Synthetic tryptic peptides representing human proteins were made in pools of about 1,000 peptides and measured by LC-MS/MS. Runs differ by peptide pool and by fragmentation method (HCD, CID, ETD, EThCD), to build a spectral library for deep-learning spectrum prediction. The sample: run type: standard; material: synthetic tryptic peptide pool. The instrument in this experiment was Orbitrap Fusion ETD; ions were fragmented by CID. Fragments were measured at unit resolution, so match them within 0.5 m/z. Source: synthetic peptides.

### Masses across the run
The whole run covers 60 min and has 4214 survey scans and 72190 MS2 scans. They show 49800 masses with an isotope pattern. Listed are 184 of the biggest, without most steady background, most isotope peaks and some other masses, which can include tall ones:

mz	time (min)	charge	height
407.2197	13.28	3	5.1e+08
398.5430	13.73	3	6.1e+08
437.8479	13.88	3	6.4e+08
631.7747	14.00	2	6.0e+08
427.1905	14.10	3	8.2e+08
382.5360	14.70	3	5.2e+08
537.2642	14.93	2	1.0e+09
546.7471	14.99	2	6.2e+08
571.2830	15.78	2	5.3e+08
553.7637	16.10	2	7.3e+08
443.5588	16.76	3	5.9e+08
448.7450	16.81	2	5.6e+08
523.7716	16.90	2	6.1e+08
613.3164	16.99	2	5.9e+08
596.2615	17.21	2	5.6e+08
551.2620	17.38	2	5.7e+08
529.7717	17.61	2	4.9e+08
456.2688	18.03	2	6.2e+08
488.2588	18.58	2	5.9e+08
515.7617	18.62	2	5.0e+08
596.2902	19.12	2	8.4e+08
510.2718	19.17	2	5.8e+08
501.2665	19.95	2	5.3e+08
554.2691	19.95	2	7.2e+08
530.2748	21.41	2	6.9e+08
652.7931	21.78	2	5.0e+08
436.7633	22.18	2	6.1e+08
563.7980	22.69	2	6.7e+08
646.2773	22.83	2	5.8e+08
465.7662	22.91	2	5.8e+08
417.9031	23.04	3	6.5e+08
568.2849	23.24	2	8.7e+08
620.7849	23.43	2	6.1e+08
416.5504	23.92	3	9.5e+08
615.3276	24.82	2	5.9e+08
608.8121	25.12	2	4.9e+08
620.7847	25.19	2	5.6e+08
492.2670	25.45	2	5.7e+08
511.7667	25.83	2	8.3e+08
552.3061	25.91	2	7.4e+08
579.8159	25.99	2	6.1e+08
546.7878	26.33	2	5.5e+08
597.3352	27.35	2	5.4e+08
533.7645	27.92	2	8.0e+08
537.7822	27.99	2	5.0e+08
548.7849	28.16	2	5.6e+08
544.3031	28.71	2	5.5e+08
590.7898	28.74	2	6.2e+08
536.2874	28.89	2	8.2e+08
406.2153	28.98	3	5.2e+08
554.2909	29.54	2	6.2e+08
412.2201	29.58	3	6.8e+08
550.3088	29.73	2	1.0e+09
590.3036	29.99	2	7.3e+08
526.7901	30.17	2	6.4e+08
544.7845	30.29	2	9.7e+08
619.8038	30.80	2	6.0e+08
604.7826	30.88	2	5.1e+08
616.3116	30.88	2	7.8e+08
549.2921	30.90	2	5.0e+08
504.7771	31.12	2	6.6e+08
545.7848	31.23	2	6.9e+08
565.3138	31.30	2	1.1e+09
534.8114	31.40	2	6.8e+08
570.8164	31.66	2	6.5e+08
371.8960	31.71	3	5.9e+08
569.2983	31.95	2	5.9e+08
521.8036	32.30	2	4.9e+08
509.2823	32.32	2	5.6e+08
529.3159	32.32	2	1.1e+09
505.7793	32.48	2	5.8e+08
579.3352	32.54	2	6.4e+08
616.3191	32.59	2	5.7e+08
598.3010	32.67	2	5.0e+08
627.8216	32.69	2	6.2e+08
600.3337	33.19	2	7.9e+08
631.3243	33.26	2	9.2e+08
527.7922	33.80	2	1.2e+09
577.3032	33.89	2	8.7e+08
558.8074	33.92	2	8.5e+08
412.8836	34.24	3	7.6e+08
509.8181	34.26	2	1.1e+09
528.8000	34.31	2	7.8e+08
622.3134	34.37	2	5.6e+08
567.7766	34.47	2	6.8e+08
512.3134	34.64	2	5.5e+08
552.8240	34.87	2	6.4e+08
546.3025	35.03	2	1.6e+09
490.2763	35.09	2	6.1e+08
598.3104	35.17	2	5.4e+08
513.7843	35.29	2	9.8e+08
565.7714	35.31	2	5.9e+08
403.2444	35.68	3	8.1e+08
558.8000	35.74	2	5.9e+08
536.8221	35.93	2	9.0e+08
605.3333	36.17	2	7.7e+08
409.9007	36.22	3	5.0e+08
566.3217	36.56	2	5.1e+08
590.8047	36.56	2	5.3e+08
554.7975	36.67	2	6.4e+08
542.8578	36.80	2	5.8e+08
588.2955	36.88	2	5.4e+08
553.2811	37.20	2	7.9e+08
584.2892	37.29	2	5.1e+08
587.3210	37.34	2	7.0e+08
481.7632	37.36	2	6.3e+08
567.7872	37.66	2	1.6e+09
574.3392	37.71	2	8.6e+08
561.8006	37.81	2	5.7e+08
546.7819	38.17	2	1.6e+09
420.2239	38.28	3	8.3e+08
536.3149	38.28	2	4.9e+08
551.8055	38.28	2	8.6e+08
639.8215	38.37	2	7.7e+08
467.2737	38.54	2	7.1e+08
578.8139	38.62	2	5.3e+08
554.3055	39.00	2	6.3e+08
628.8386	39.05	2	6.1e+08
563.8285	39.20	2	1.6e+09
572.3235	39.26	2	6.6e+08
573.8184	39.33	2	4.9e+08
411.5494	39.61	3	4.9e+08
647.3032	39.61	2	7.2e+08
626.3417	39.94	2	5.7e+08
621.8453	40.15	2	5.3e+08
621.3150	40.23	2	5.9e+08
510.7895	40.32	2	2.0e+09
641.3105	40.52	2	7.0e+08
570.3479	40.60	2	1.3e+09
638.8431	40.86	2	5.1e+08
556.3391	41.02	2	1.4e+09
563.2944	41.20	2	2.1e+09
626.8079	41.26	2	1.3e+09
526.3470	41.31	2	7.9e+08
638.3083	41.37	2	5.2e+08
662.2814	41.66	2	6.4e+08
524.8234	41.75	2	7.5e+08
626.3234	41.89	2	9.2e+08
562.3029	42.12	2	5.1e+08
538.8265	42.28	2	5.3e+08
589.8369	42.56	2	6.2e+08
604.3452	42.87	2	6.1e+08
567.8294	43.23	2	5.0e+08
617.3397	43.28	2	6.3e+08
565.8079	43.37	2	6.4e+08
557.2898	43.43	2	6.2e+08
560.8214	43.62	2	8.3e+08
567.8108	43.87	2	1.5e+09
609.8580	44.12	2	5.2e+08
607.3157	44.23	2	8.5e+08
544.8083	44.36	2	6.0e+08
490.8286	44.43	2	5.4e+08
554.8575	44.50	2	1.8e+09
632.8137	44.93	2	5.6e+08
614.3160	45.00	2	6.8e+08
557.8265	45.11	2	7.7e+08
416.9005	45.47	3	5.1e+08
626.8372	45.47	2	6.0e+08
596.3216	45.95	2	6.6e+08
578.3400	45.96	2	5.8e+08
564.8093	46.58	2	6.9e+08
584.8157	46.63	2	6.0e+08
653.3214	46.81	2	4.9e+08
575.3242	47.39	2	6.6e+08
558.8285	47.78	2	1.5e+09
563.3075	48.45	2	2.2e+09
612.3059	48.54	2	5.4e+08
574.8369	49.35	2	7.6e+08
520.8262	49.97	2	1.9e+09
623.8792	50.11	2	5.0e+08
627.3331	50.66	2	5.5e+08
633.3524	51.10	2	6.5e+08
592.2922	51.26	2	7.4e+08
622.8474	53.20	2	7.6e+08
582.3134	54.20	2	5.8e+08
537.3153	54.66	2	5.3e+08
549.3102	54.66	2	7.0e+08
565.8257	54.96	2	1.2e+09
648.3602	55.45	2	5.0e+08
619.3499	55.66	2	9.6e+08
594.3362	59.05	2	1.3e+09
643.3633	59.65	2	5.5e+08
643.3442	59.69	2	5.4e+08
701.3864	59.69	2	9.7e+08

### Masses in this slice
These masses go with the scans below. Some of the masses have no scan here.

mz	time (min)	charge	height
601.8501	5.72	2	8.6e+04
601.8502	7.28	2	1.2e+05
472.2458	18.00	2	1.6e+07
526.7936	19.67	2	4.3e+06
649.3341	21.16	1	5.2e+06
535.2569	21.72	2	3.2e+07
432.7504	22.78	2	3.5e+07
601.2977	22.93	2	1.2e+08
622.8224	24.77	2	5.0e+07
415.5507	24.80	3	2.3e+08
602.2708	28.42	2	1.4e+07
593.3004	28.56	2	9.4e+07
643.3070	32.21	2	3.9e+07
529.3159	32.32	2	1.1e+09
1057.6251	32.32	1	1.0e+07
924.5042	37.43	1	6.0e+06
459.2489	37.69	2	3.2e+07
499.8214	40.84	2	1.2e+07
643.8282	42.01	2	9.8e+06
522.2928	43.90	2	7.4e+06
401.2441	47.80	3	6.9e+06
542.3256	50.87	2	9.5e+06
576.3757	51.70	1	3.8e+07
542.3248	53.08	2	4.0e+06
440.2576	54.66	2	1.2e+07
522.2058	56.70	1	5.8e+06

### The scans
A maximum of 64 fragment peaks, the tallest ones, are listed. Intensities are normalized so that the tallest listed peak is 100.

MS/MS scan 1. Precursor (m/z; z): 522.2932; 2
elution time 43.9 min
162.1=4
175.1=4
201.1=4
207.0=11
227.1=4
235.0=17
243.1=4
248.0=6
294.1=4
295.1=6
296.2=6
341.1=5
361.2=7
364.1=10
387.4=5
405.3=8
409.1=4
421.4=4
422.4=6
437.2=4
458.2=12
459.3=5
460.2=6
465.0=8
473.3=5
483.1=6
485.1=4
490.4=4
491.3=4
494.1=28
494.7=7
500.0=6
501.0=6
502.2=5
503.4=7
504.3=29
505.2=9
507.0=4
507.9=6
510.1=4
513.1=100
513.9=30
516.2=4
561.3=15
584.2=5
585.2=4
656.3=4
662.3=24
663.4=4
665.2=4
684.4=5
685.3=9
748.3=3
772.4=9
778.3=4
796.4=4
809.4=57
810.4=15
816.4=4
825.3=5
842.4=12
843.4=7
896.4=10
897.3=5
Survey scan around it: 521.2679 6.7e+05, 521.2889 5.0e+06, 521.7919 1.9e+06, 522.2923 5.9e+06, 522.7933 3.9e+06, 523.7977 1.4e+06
Marked peaks: none
Peptide call: unknown

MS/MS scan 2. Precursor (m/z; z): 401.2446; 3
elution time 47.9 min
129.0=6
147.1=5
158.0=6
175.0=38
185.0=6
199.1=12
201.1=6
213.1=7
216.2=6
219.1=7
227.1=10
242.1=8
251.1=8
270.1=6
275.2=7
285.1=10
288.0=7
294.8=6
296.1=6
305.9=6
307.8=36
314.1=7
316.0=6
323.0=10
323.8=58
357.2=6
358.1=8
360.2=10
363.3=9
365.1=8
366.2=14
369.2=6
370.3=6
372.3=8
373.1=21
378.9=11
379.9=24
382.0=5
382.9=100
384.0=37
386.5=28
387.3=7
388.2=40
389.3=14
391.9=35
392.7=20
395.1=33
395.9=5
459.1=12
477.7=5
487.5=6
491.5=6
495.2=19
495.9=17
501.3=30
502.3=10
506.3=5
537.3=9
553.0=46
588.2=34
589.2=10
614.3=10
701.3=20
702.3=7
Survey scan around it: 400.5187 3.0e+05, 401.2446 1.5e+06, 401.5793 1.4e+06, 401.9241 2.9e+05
Marked peaks:
129.0,y1-18
147.1,y1
185.0,a2
213.1,b2
251.1,y4^2+
275.2,y2
307.8,y5^2+
360.2,b3
372.3,y6^2+
388.2,y3
389.3,y3 M+1
459.1,b4
495.2,y8^2+
501.3,y4
502.3,y4 M+1
553.0,y9^2+
588.2,b5
589.2,b5 M+1
614.3,y5
701.3,b6
702.3,b6 M+1
Peptide call: PDFVELLLKK - near certain, 99%

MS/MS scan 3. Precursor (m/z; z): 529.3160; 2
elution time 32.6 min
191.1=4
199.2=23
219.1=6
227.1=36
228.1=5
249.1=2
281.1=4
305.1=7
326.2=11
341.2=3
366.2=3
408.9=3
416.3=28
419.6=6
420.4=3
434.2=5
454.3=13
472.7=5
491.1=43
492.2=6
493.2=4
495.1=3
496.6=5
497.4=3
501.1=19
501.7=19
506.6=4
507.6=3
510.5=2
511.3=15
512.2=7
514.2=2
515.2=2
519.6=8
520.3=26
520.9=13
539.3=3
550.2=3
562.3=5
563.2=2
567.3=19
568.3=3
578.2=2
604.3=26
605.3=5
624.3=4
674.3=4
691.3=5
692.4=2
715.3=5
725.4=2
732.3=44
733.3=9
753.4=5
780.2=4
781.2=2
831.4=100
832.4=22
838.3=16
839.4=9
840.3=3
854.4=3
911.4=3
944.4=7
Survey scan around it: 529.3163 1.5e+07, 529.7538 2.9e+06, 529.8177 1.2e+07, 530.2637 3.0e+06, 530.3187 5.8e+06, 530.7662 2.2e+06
Marked peaks:
199.2,a2
227.1,b2
305.1,y3
326.2,b3
416.3,y8^2+
434.2,y4
454.3,b4
472.7,y9^2+
491.1,y5
492.2,y5 M+1
520.3,prec-18^2+
539.3,a5
550.2,b5-17
567.3,b5
568.3,b5 M+1
604.3,y6
605.3,y6 M+1
624.3,b6
715.3,y7-17
725.4,a7
732.3,y7
733.3,y7 M+1
753.4,b7
831.4,y8
832.4,y8 M+1
854.4,b8
911.4,b9
944.4,y9
Peptide call: ILVQLGETGK - near certain, 99%

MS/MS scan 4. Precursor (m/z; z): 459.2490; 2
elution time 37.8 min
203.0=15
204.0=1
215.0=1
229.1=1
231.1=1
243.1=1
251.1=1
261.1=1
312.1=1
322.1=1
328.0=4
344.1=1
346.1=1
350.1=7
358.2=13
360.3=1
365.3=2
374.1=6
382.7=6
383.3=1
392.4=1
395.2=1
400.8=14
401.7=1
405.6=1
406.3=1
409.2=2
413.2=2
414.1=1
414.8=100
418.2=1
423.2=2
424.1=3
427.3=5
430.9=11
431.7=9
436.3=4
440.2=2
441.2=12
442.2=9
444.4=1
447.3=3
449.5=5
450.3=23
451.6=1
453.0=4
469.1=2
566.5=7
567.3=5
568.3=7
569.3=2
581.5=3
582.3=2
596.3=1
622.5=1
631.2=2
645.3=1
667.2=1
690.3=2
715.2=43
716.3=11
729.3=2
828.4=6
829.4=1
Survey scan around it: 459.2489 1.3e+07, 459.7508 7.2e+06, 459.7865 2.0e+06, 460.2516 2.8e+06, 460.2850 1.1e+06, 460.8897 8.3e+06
Marked peaks:
203.0,y2
350.1,y3
358.2,b6^2+
414.8,b7^2+
441.2,a4
450.3,prec-18^2+
568.3,b5
569.3,b5 M+1
715.2,b6
716.3,b6 M+1
828.4,b7
829.4,b7 M+1
Peptide call: IHAFVM(+15.99)LA - near certain, 99%

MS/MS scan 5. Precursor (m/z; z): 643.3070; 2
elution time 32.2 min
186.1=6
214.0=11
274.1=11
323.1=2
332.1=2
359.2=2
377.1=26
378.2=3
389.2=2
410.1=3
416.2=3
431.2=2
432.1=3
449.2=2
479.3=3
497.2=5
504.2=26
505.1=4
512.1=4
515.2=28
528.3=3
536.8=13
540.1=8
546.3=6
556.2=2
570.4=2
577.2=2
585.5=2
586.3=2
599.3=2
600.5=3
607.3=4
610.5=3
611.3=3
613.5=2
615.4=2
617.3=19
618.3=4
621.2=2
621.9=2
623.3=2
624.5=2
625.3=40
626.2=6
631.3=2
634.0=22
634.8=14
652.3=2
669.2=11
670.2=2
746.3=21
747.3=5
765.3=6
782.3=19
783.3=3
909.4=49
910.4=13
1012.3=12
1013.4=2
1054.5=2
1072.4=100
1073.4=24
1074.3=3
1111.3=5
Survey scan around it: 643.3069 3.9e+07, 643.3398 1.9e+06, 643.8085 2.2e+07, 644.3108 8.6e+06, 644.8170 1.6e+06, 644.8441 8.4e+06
Marked peaks:
186.1,a2
214.0,b2
274.1,y2
377.1,b3
378.2,b3 M+1
389.2,y3
504.2,y4
505.1,y4 M+1
512.1,a4
536.8,y8^2+
540.1,b4
586.3,y9^2+
599.3,y5-18
617.3,y5
618.3,y5 M+1
652.3,b5-17
669.2,b5
670.2,b5 M+1
746.3,y6
747.3,y6 M+1
765.3,b6-17
782.3,b6
783.3,b6 M+1
909.4,y7
910.4,y7 M+1
1012.3,b8
1013.4,b8 M+1
1054.5,y8-18
1072.4,y8
1073.4,y8 M+1
1111.3,b9
Peptide call: NVYYELN(+0.98)DVR - near certain, 98%

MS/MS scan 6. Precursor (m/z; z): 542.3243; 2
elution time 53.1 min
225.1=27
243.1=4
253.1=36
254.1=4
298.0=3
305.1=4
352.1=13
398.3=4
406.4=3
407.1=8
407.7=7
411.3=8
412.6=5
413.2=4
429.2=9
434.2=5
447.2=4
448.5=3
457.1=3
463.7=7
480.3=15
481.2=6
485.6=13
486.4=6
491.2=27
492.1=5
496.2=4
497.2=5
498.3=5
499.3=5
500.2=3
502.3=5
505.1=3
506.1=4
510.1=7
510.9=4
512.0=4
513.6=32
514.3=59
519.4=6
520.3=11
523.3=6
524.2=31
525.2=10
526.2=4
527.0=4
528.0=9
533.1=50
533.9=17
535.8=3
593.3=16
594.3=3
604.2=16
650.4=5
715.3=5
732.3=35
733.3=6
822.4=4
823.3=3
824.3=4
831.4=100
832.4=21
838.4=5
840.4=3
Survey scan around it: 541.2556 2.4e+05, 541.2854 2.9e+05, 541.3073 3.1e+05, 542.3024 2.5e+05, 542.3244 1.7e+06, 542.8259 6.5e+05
Compared with scan 3, this peptide measures about 26.02 Da heavier. The peaks in common include that scan's y3, y4, y5, y6, y7 and y8. Moved by the same mass: scan 3's b2 to 253.1, b3 to 352.1, b4 to 480.3, b5 to 593.3, b6 to 650.4.
Marked peaks:
225.1,a2
253.1,b2
305.1,y3
352.1,b3
434.2,y4
480.3,b4
481.2,b4 M+1
491.2,y5
492.1,y5 M+1
533.1,prec-18^2+
593.3,b5
594.3,b5 M+1
604.2,y6
650.4,b6
715.3,y7-17
732.3,y7
733.3,y7 M+1
831.4,y8
832.4,y8 M+1
Peptide call: (+26.02)-ILVQLGETGK - very likely, 85% / another sequence or form - long shot, 15%

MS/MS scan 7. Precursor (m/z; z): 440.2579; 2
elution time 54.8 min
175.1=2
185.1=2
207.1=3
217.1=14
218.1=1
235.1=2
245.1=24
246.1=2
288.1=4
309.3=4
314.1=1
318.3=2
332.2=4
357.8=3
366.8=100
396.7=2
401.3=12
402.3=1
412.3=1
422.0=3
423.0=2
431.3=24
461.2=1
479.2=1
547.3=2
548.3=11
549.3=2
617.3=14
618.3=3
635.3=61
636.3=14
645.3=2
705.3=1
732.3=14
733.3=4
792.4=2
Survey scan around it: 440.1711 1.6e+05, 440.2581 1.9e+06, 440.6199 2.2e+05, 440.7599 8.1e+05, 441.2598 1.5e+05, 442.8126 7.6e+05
Marked peaks:
175.1,y1
207.1,a2
217.1,b2-18
235.1,b2
288.1,y2
314.1,b3-18
332.2,b3
357.8,y6-18^2+
366.8,y6^2+
401.3,y3
402.3,y3 M+1
431.3,prec-18^2+
461.2,b4-18
479.2,b4
548.3,y4
549.3,y4 M+1
645.3,y5
732.3,y6
733.3,y6 M+1
Peptide call: FSPFLLR - likely, 65% / FPSFLLR - long shot, 30%
These differ by one swap of neighbours.

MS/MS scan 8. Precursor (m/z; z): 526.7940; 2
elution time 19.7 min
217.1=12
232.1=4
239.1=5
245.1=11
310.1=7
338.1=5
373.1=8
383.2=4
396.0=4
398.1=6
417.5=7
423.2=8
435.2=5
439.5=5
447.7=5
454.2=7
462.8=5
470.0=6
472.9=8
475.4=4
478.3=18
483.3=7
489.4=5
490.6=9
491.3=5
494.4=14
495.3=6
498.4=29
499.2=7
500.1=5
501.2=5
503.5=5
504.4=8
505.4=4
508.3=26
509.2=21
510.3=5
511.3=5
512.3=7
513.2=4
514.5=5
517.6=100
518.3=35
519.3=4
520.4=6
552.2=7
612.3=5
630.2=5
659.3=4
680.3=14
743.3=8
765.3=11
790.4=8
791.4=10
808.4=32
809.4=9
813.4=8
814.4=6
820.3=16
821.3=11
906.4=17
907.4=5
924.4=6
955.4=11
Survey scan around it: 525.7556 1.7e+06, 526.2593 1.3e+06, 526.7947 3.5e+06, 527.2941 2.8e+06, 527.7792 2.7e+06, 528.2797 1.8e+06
Marked peaks:
217.1,a2
245.1,b2
310.1,y2
373.1,b3
423.2,y3
478.3,y7^2+
501.2,b4
517.6,prec-18^2+
552.2,y4
612.3,b5-18
630.2,b5
680.3,y5
743.3,b6
790.4,y6-18
791.4,y6-17
808.4,y6
809.4,y6 M+1
906.4,b7
907.4,b7 M+1
955.4,y7
Peptide call: PFQKELYK - near certain, 99%

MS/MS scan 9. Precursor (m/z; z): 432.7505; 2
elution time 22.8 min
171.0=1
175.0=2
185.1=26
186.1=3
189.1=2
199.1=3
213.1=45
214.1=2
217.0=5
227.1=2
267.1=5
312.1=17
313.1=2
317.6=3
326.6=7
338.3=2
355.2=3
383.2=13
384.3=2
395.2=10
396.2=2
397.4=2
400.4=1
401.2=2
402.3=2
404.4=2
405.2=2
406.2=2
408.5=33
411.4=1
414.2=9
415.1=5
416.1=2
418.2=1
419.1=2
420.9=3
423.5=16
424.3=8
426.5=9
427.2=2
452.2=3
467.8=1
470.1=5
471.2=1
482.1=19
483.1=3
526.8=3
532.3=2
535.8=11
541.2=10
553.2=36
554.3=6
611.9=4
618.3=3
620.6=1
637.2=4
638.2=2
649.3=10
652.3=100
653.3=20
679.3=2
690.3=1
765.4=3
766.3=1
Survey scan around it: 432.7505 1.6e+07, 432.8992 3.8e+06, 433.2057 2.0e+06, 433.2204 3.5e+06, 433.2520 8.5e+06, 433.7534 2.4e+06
Marked peaks:
175.0,y1
185.1,a2
213.1,b2
312.1,b3
326.6,y6^2+
355.2,a4
383.2,b4
384.3,b4 M+1
395.2,y3
396.2,y3 M+1
423.5,prec-18^2+
452.2,b5-18
470.1,b5
471.2,b5 M+1
482.1,y4
483.1,y4 M+1
553.2,y5
554.3,y5 M+1
652.3,y6
653.3,y6 M+1
765.4,y7
766.3,y7 M+1
Peptide call: VLVASGYR - near certain, 99%

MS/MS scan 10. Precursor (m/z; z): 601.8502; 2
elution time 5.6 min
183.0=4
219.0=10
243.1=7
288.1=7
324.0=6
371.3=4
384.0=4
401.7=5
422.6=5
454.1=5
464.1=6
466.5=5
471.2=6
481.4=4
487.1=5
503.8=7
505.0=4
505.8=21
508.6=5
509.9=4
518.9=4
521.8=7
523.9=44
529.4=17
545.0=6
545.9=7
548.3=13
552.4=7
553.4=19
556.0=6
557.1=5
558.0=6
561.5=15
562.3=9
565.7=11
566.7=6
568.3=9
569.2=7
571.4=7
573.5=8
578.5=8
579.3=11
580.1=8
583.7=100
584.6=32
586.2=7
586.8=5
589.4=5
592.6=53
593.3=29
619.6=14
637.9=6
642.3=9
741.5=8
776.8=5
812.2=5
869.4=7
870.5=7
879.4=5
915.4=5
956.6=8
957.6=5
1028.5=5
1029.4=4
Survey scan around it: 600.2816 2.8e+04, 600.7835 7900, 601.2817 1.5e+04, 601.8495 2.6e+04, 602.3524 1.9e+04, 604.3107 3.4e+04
Marked peaks:
219.0,a2
288.1,y2
371.3,y6^2+
529.4,y4
592.6,prec-18^2+
642.3,y5
741.5,y6
915.4,b8
956.6,y8
957.6,y8 M+1
Peptide call: M(+15.99)VSQVLQLLR - near certain, 99%

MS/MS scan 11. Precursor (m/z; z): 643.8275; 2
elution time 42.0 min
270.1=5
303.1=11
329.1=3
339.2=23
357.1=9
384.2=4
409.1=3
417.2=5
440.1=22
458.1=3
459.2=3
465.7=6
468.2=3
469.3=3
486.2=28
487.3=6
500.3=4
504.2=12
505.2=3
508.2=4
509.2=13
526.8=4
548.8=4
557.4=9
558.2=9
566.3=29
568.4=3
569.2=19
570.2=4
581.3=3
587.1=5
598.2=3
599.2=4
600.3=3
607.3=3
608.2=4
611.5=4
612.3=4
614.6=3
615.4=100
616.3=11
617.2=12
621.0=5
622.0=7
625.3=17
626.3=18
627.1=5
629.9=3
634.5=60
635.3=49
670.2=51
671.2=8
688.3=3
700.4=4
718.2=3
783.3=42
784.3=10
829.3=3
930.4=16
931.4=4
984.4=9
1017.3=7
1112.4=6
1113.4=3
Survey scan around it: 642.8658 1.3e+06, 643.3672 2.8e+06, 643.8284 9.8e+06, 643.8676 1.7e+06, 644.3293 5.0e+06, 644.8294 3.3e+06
Marked peaks:
270.1,b2
303.1,y2
329.1,a3
339.2,b3-18
357.1,b3
440.1,y3
465.7,y7^2+
486.2,b4-18
504.2,b4
505.2,b4 M+1
509.2,y8^2+
566.3,y9^2+
569.2,y4
570.2,y4 M+1
599.2,b5-18
617.2,b5
634.5,prec-18^2+
670.2,y5
671.2,y5 M+1
718.2,b6
783.3,y6
784.3,y6 M+1
829.3,b7-18
930.4,y7
931.4,y7 M+1
984.4,b8
1017.3,y8
1112.4,b9
Peptide call: (+42.01)-LNSFLTEHQR - very likely, 90%

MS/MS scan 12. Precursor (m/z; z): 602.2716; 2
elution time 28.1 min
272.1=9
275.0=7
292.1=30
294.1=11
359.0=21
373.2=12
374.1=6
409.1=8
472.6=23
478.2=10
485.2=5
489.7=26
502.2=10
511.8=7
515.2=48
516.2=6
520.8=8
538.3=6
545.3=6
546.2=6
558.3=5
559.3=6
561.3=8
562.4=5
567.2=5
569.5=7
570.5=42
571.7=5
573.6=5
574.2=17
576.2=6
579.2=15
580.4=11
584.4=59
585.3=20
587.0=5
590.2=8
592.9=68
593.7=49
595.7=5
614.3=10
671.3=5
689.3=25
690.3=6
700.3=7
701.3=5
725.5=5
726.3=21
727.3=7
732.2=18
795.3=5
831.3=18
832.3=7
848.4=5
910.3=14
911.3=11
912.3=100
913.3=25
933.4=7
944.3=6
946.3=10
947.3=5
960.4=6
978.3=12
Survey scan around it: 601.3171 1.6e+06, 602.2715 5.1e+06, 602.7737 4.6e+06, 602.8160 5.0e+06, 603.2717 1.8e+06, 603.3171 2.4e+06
Marked peaks:
275.0,b2-17
292.1,b2
294.1,y2
409.1,y3
478.2,b4
520.8,y9^2+
579.2,y5
592.9,prec-18^2+
726.3,y6
727.3,y6 M+1
795.3,b7
910.3,b8
912.3,y8
913.3,y8 M+1
Peptide call: YQGEFGLN(+0.98)M(+15.99)K - near certain, 99%

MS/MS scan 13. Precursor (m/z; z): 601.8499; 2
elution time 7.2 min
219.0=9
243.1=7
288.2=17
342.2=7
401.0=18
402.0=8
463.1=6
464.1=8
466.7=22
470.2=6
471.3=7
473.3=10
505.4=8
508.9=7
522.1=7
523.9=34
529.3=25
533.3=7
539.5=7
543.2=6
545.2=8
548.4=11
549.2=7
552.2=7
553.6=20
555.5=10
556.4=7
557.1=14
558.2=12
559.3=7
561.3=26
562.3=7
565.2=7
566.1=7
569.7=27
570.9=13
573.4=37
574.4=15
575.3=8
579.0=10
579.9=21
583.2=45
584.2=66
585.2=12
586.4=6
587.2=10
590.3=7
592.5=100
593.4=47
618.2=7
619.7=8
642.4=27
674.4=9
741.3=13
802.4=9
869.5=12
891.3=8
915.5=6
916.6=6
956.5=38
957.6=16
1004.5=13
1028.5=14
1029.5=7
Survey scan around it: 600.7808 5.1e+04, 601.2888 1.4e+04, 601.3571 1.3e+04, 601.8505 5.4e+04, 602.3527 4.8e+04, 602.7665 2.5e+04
The same precursor as scan 10, but 2 min later. The peaks in common include that scan's b8, y2, y4, y5, y6 and y8.
Marked peaks:
219.0,a2
288.2,y2
529.3,y4
533.3,a5
543.2,b5-18
561.3,b5
562.3,b5 M+1
592.5,prec-18^2+
642.4,y5
674.4,b6
741.3,y6
802.4,b7
869.5,y7
915.5,b8
956.5,y8
957.6,y8 M+1
1028.5,b9
1029.5,b9 M+1
Peptide call: M(+15.99)VSQVLQLLR - near certain, 99%

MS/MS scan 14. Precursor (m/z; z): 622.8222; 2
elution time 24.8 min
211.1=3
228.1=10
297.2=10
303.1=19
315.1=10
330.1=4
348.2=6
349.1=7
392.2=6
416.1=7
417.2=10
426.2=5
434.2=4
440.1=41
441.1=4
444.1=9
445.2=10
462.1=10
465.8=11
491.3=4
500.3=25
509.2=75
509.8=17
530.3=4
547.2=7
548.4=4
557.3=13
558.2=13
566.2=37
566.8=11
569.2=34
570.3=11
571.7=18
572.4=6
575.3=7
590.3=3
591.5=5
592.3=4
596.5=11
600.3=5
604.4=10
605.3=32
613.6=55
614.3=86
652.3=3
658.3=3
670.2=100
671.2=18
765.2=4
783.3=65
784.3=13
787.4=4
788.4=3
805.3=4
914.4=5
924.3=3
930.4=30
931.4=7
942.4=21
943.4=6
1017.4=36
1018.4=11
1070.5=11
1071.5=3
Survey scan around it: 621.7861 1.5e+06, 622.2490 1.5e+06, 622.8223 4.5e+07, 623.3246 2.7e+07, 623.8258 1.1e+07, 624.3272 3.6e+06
Compared with scan 11, the neutral mass is about 42.01 Da lighter. Shared peaks include scan 11's y4, y5, y6, y7, y7^2+, y8, y8^2+ and y9^2+. Shifted by that mass: that scan's b2 to 228.1, b3 to 315.1, b4 to 462.1, b5 to 575.3, b8 to 942.4.
Marked peaks:
211.1,b2-17
228.1,b2
297.2,b3-18
303.1,y2
315.1,b3
392.2,y6^2+
434.2,a4
440.1,y3
441.1,y3 M+1
444.1,b4-18
445.2,b4-17
462.1,b4
465.8,y7^2+
500.3,y8-18^2+
509.2,y8^2+
547.2,a5
557.3,y9-18^2+ or b5-18
566.2,y9^2+
569.2,y4
570.3,y4 M+1
575.3,b5
613.6,prec-18^2+
652.3,y5-18
658.3,b6-18
670.2,y5
671.2,y5 M+1
765.2,y6-18
783.3,y6
784.3,y6 M+1
787.4,b7-18
805.3,b7
914.4,a8
930.4,y7
931.4,y7 M+1
942.4,b8
943.4,b8 M+1
1017.4,y8
1018.4,y8 M+1
1070.5,b9
1071.5,b9 M+1
Peptide call: LNSFLTEHQR - near certain, 99%

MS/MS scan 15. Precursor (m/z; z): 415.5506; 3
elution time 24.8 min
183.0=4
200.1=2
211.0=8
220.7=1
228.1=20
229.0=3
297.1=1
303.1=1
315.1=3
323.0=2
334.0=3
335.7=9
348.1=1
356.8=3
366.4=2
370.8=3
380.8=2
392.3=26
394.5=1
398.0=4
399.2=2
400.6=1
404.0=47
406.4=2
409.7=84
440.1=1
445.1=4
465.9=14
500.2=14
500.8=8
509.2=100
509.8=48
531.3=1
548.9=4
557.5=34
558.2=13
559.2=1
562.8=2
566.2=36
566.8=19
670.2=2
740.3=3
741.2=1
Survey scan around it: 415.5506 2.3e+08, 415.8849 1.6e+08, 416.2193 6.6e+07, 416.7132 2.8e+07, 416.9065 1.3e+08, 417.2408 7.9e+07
The same neutral mass as scan 14, in a different charge state and at about the same time. Shared peaks include scan 14's b2, b3, y6^2+, y7^2+, y8^2+ and y9^2+.
Marked peaks:
211.0,b2-17
228.1,b2
315.1,b3
335.7,y5^2+
392.3,y6^2+
409.7,prec-18^3+
445.1,b4-17
465.9,y7^2+
500.2,y8-18^2+
509.2,y8^2+
558.2,b5-17 or y9-17^2+
566.2,y9^2+
Peptide call: LNSFLTEHQR - near certain, 99%

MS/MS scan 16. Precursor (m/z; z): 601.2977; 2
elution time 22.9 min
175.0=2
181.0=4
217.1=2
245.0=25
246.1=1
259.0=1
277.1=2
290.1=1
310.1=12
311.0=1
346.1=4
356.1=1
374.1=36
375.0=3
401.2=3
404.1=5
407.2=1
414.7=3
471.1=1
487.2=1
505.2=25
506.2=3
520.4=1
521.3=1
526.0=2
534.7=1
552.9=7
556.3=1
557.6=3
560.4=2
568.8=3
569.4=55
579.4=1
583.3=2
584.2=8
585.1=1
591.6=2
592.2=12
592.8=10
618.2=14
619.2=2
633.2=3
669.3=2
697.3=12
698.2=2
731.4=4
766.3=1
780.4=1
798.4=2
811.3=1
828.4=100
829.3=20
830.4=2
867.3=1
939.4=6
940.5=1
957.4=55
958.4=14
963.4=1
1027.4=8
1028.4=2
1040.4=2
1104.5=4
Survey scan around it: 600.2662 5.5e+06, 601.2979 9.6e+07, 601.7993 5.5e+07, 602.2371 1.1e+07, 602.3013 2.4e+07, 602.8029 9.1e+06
Marked peaks:
175.0,y1
245.0,b2
290.1,y2
310.1,y5^2+
346.1,a3
374.1,b3
375.0,b3 M+1
404.1,y3
414.7,y7^2+
505.2,y4
506.2,y4 M+1
552.9,y9^2+
584.2,b5
585.1,b5 M+1
592.2,prec-18^2+
618.2,y5
619.2,y5 M+1
697.3,b6
698.2,b6 M+1
731.4,y6
828.4,y7
829.3,y7 M+1
939.4,y8-18
957.4,y8
958.4,y8 M+1
1027.4,b9
1028.4,b9 M+1
1104.5,y9
Peptide call: PM(+15.99)EPIITNDR - near certain, 99%

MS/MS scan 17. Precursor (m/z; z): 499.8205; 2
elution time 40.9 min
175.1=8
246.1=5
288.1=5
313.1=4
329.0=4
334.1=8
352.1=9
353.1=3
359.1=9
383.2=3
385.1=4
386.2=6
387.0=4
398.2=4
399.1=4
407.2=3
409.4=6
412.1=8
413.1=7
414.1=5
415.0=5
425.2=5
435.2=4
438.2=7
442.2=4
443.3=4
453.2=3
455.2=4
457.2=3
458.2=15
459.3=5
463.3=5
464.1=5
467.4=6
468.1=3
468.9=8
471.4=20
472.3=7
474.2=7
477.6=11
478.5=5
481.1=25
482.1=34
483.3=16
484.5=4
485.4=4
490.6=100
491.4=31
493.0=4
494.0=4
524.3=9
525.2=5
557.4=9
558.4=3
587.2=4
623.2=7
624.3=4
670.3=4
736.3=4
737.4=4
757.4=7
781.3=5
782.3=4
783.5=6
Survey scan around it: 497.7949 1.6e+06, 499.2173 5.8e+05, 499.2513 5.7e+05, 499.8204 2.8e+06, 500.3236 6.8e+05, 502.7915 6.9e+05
Marked peaks:
175.1,y1
246.1,y2
329.0,b3
359.1,y3
425.2,b4-17
442.2,b4
458.2,y4
459.3,y4 M+1
490.6,prec-18^2+
524.3,b5-17
557.4,y5
558.4,y5 M+1
670.3,y6
757.4,y7
Peptide call: QLSLVVIAR - near certain, 99%

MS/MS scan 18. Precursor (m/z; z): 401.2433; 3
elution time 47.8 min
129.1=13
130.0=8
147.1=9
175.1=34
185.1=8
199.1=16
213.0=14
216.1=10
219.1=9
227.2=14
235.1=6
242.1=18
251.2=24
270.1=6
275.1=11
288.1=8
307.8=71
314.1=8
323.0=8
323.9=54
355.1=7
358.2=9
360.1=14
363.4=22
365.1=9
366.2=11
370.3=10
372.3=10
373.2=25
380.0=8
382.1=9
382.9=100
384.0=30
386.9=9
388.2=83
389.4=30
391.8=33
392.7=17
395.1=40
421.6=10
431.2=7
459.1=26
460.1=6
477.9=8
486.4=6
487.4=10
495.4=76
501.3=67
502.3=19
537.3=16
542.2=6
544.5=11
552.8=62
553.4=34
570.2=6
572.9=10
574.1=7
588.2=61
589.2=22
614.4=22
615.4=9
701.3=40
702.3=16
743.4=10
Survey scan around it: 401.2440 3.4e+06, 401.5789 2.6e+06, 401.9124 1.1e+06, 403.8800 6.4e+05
Same precursor as scan 2 and at about the same time. Shared peaks include scan 2's y3, y4, y4^2+, y5, y5^2+, y6^2+, y8^2+ and y9^2+.
Marked peaks:
147.1,y1
185.1,a2
213.0,b2
251.2,y4^2+
275.1,y2
307.8,y5^2+
360.1,b3
372.3,y6^2+
388.2,y3
389.4,y3 M+1
395.1,prec-18^3+
421.6,y7^2+
431.2,a4
459.1,b4
460.1,b4 M+1
486.4,y8-18^2+
495.4,y8^2+
501.3,y4
502.3,y4 M+1
552.8,y9^2+
570.2,b5-18
588.2,b5
589.2,b5 M+1
614.4,y5
615.4,y5 M+1
701.3,b6
702.3,b6 M+1
743.4,y6
Peptide call: PDFVELLLKK - near certain, 99%

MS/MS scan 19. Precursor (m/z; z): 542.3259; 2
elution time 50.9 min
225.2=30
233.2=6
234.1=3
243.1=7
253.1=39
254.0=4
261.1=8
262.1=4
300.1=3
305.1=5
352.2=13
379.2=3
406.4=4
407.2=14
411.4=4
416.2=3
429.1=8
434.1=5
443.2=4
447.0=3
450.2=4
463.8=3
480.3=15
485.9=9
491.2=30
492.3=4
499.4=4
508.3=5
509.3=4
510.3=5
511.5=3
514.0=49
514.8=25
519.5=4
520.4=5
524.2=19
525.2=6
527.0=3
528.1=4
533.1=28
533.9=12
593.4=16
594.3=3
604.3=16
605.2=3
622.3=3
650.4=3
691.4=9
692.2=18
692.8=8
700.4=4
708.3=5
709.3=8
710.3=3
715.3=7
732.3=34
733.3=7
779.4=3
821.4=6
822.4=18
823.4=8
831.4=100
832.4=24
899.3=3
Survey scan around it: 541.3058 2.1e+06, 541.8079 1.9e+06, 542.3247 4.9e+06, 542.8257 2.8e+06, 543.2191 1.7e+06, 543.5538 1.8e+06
The same precursor as scan 6, but 2 min earlier. Shared peaks include scan 6's b5, b6, y3, y4, y5, y6, y7 and y8.
Marked peaks:
225.2,a2
253.1,b2
305.1,y3
352.2,b3
407.2,y8-18^2+
434.1,y4
480.3,b4
491.2,y5
492.3,y5 M+1
533.1,prec-18^2+
593.4,b5
594.3,b5 M+1
604.3,y6
605.2,y6 M+1
650.4,b6
715.3,y7-17
732.3,y7
733.3,y7 M+1
779.4,b7
831.4,y8
832.4,y8 M+1
Peptide call: (+26.02)-ILVQLGETGK - very likely, 85% / another sequence or form - long shot, 15%

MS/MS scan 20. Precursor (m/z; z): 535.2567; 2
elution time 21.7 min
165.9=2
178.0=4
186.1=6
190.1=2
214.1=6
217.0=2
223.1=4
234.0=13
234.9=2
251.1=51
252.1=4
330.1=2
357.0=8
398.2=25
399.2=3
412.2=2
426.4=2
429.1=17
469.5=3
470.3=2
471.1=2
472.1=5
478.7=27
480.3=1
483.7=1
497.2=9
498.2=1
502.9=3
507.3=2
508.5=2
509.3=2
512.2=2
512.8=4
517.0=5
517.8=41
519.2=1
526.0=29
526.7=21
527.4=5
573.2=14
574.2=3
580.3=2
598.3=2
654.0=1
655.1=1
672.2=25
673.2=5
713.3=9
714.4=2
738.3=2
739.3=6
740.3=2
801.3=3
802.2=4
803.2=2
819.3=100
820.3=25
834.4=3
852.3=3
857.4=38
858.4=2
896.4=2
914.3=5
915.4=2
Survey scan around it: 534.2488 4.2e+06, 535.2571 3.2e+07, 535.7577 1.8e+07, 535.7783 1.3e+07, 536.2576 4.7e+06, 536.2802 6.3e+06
Marked peaks:
223.1,a2
251.1,b2
357.0,y3
398.2,b3
399.2,b3 M+1
472.1,y4
478.7,y8^2+
497.2,b4
498.2,b4 M+1
526.0,prec-18^2+
573.2,y5
574.2,y5 M+1
598.3,b5
672.2,y6
673.2,y6 M+1
713.3,b6
714.4,b6 M+1
801.3,y7-18
802.2,y7-17
803.2,y7-17 M+1
819.3,y7
820.3,y7 M+1
914.3,b8
915.4,b8 M+1
Peptide call: LHFVTDSNH - near certain, 99%

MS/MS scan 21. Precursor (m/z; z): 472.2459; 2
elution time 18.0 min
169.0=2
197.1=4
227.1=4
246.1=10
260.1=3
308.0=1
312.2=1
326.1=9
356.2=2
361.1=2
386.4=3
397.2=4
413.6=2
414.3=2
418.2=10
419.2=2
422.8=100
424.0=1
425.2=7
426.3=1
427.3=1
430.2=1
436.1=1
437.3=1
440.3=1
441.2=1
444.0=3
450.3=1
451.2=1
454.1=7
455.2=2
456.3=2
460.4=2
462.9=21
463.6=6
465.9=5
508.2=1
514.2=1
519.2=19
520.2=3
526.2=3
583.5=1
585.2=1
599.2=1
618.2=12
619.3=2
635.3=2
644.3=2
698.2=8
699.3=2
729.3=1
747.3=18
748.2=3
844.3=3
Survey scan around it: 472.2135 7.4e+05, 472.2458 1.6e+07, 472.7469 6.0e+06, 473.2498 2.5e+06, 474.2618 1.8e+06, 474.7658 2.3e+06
Marked peaks:
169.0,a2
197.1,b2
246.1,y2
260.1,y5^2+
326.1,b3
397.2,a4
418.2,y4
419.2,y4 M+1
422.8,y8^2+
425.2,b4
426.3,b4 M+1
462.9,prec-18^2+
519.2,y5
520.2,y5 M+1
526.2,b5
618.2,y6
619.3,y6 M+1
698.2,b7
699.3,b7 M+1
747.3,y7
748.2,y7 M+1
844.3,y8
Peptide call: VPEVTGDAR - near certain, 99%

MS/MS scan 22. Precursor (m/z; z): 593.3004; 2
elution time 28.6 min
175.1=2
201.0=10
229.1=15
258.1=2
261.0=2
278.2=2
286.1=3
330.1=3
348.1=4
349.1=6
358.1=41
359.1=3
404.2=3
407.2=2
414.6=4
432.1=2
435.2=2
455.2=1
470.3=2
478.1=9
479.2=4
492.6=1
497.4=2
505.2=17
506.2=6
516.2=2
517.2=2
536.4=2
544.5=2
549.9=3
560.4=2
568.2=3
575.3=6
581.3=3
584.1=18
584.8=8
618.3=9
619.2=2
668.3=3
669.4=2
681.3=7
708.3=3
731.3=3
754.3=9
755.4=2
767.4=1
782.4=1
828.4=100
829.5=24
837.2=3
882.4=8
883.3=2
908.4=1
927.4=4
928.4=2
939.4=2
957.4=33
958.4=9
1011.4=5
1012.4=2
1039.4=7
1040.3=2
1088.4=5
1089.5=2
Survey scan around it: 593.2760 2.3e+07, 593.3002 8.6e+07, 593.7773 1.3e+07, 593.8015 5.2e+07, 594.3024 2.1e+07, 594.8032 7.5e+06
Relative to scan 16, this peptide measures about 15.99 Da lighter. The peaks in common include that scan's y1, y3, y4, y5, y6, y7, y7^2+ and y8. Moved by the same mass: that scan's b2 to 229.1, b3 to 358.1, b5 to 568.2, b6 to 681.3, b9 to 1011.4.
Marked peaks:
175.1,y1
201.0,a2
229.1,b2
330.1,a3
358.1,b3
359.1,b3 M+1
404.2,y3
414.6,y7^2+
505.2,y4
506.2,y4 M+1
568.2,b5
584.1,prec-18^2+
618.3,y5
619.2,y5 M+1
681.3,b6
731.3,y6
754.3,a7
782.4,b7
828.4,y7
829.5,y7 M+1
957.4,y8
958.4,y8 M+1
1011.4,b9
1012.4,b9 M+1
1088.4,y9
1089.5,y9 M+1
Peptide call: PMEPIITNDR - near certain, 99%

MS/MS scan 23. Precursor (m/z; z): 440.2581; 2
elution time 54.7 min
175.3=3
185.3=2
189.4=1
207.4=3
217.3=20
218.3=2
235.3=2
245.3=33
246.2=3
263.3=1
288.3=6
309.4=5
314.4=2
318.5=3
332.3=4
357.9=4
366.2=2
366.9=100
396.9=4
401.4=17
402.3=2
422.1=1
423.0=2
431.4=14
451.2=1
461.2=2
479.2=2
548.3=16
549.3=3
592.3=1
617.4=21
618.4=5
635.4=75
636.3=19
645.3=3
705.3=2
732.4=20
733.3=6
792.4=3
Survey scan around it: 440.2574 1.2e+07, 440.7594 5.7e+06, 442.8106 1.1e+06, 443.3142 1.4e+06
Marked peaks:
175.3,y1
217.3,a2
245.3,b2
288.3,y2
318.5,y5^2+
332.3,b3
366.9,y6^2+
401.4,y3
402.3,y3 M+1
431.4,prec-18^2+
548.3,y4
549.3,y4 M+1
617.4,y5-18
635.4,y5
636.3,y5 M+1
732.4,y6
733.3,y6 M+1
Peptide call: FPSFLLR - toss-up, 45% / FSPFLLR - long shot, 25% / another sequence or form - long shot, 30%
These differ by one swap of neighbours.

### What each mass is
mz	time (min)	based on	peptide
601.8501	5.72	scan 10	M(+15.99)VSQVLQLLR
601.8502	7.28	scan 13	M(+15.99)VSQVLQLLR
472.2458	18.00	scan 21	VPEVTGDAR
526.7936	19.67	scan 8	PFQKELYK
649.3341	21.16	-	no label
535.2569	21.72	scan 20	LHFVTDSNH
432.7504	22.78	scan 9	VLVASGYR
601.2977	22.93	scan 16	PM(+15.99)EPIITNDR
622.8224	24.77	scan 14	LNSFLTEHQR
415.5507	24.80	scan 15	LNSFLTEHQR
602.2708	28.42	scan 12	YQGEFGLN(+0.98)M(+15.99)K
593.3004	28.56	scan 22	PMEPIITNDR
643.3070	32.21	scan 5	NVYYELN(+0.98)DVR
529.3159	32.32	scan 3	ILVQLGETGK
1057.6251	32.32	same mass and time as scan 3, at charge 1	ILVQLGETGK
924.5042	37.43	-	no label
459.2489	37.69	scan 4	IHAFVM(+15.99)LA
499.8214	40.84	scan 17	QLSLVVIAR
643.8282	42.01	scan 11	(+42.01)-LNSFLTEHQR
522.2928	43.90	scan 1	no label
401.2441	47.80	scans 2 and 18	PDFVELLLKK
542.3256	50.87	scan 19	(+26.02)-ILVQLGETGK
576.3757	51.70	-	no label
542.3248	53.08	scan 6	(+26.02)-ILVQLGETGK
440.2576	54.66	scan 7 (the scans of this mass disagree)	FSPFLLR (uncertain)
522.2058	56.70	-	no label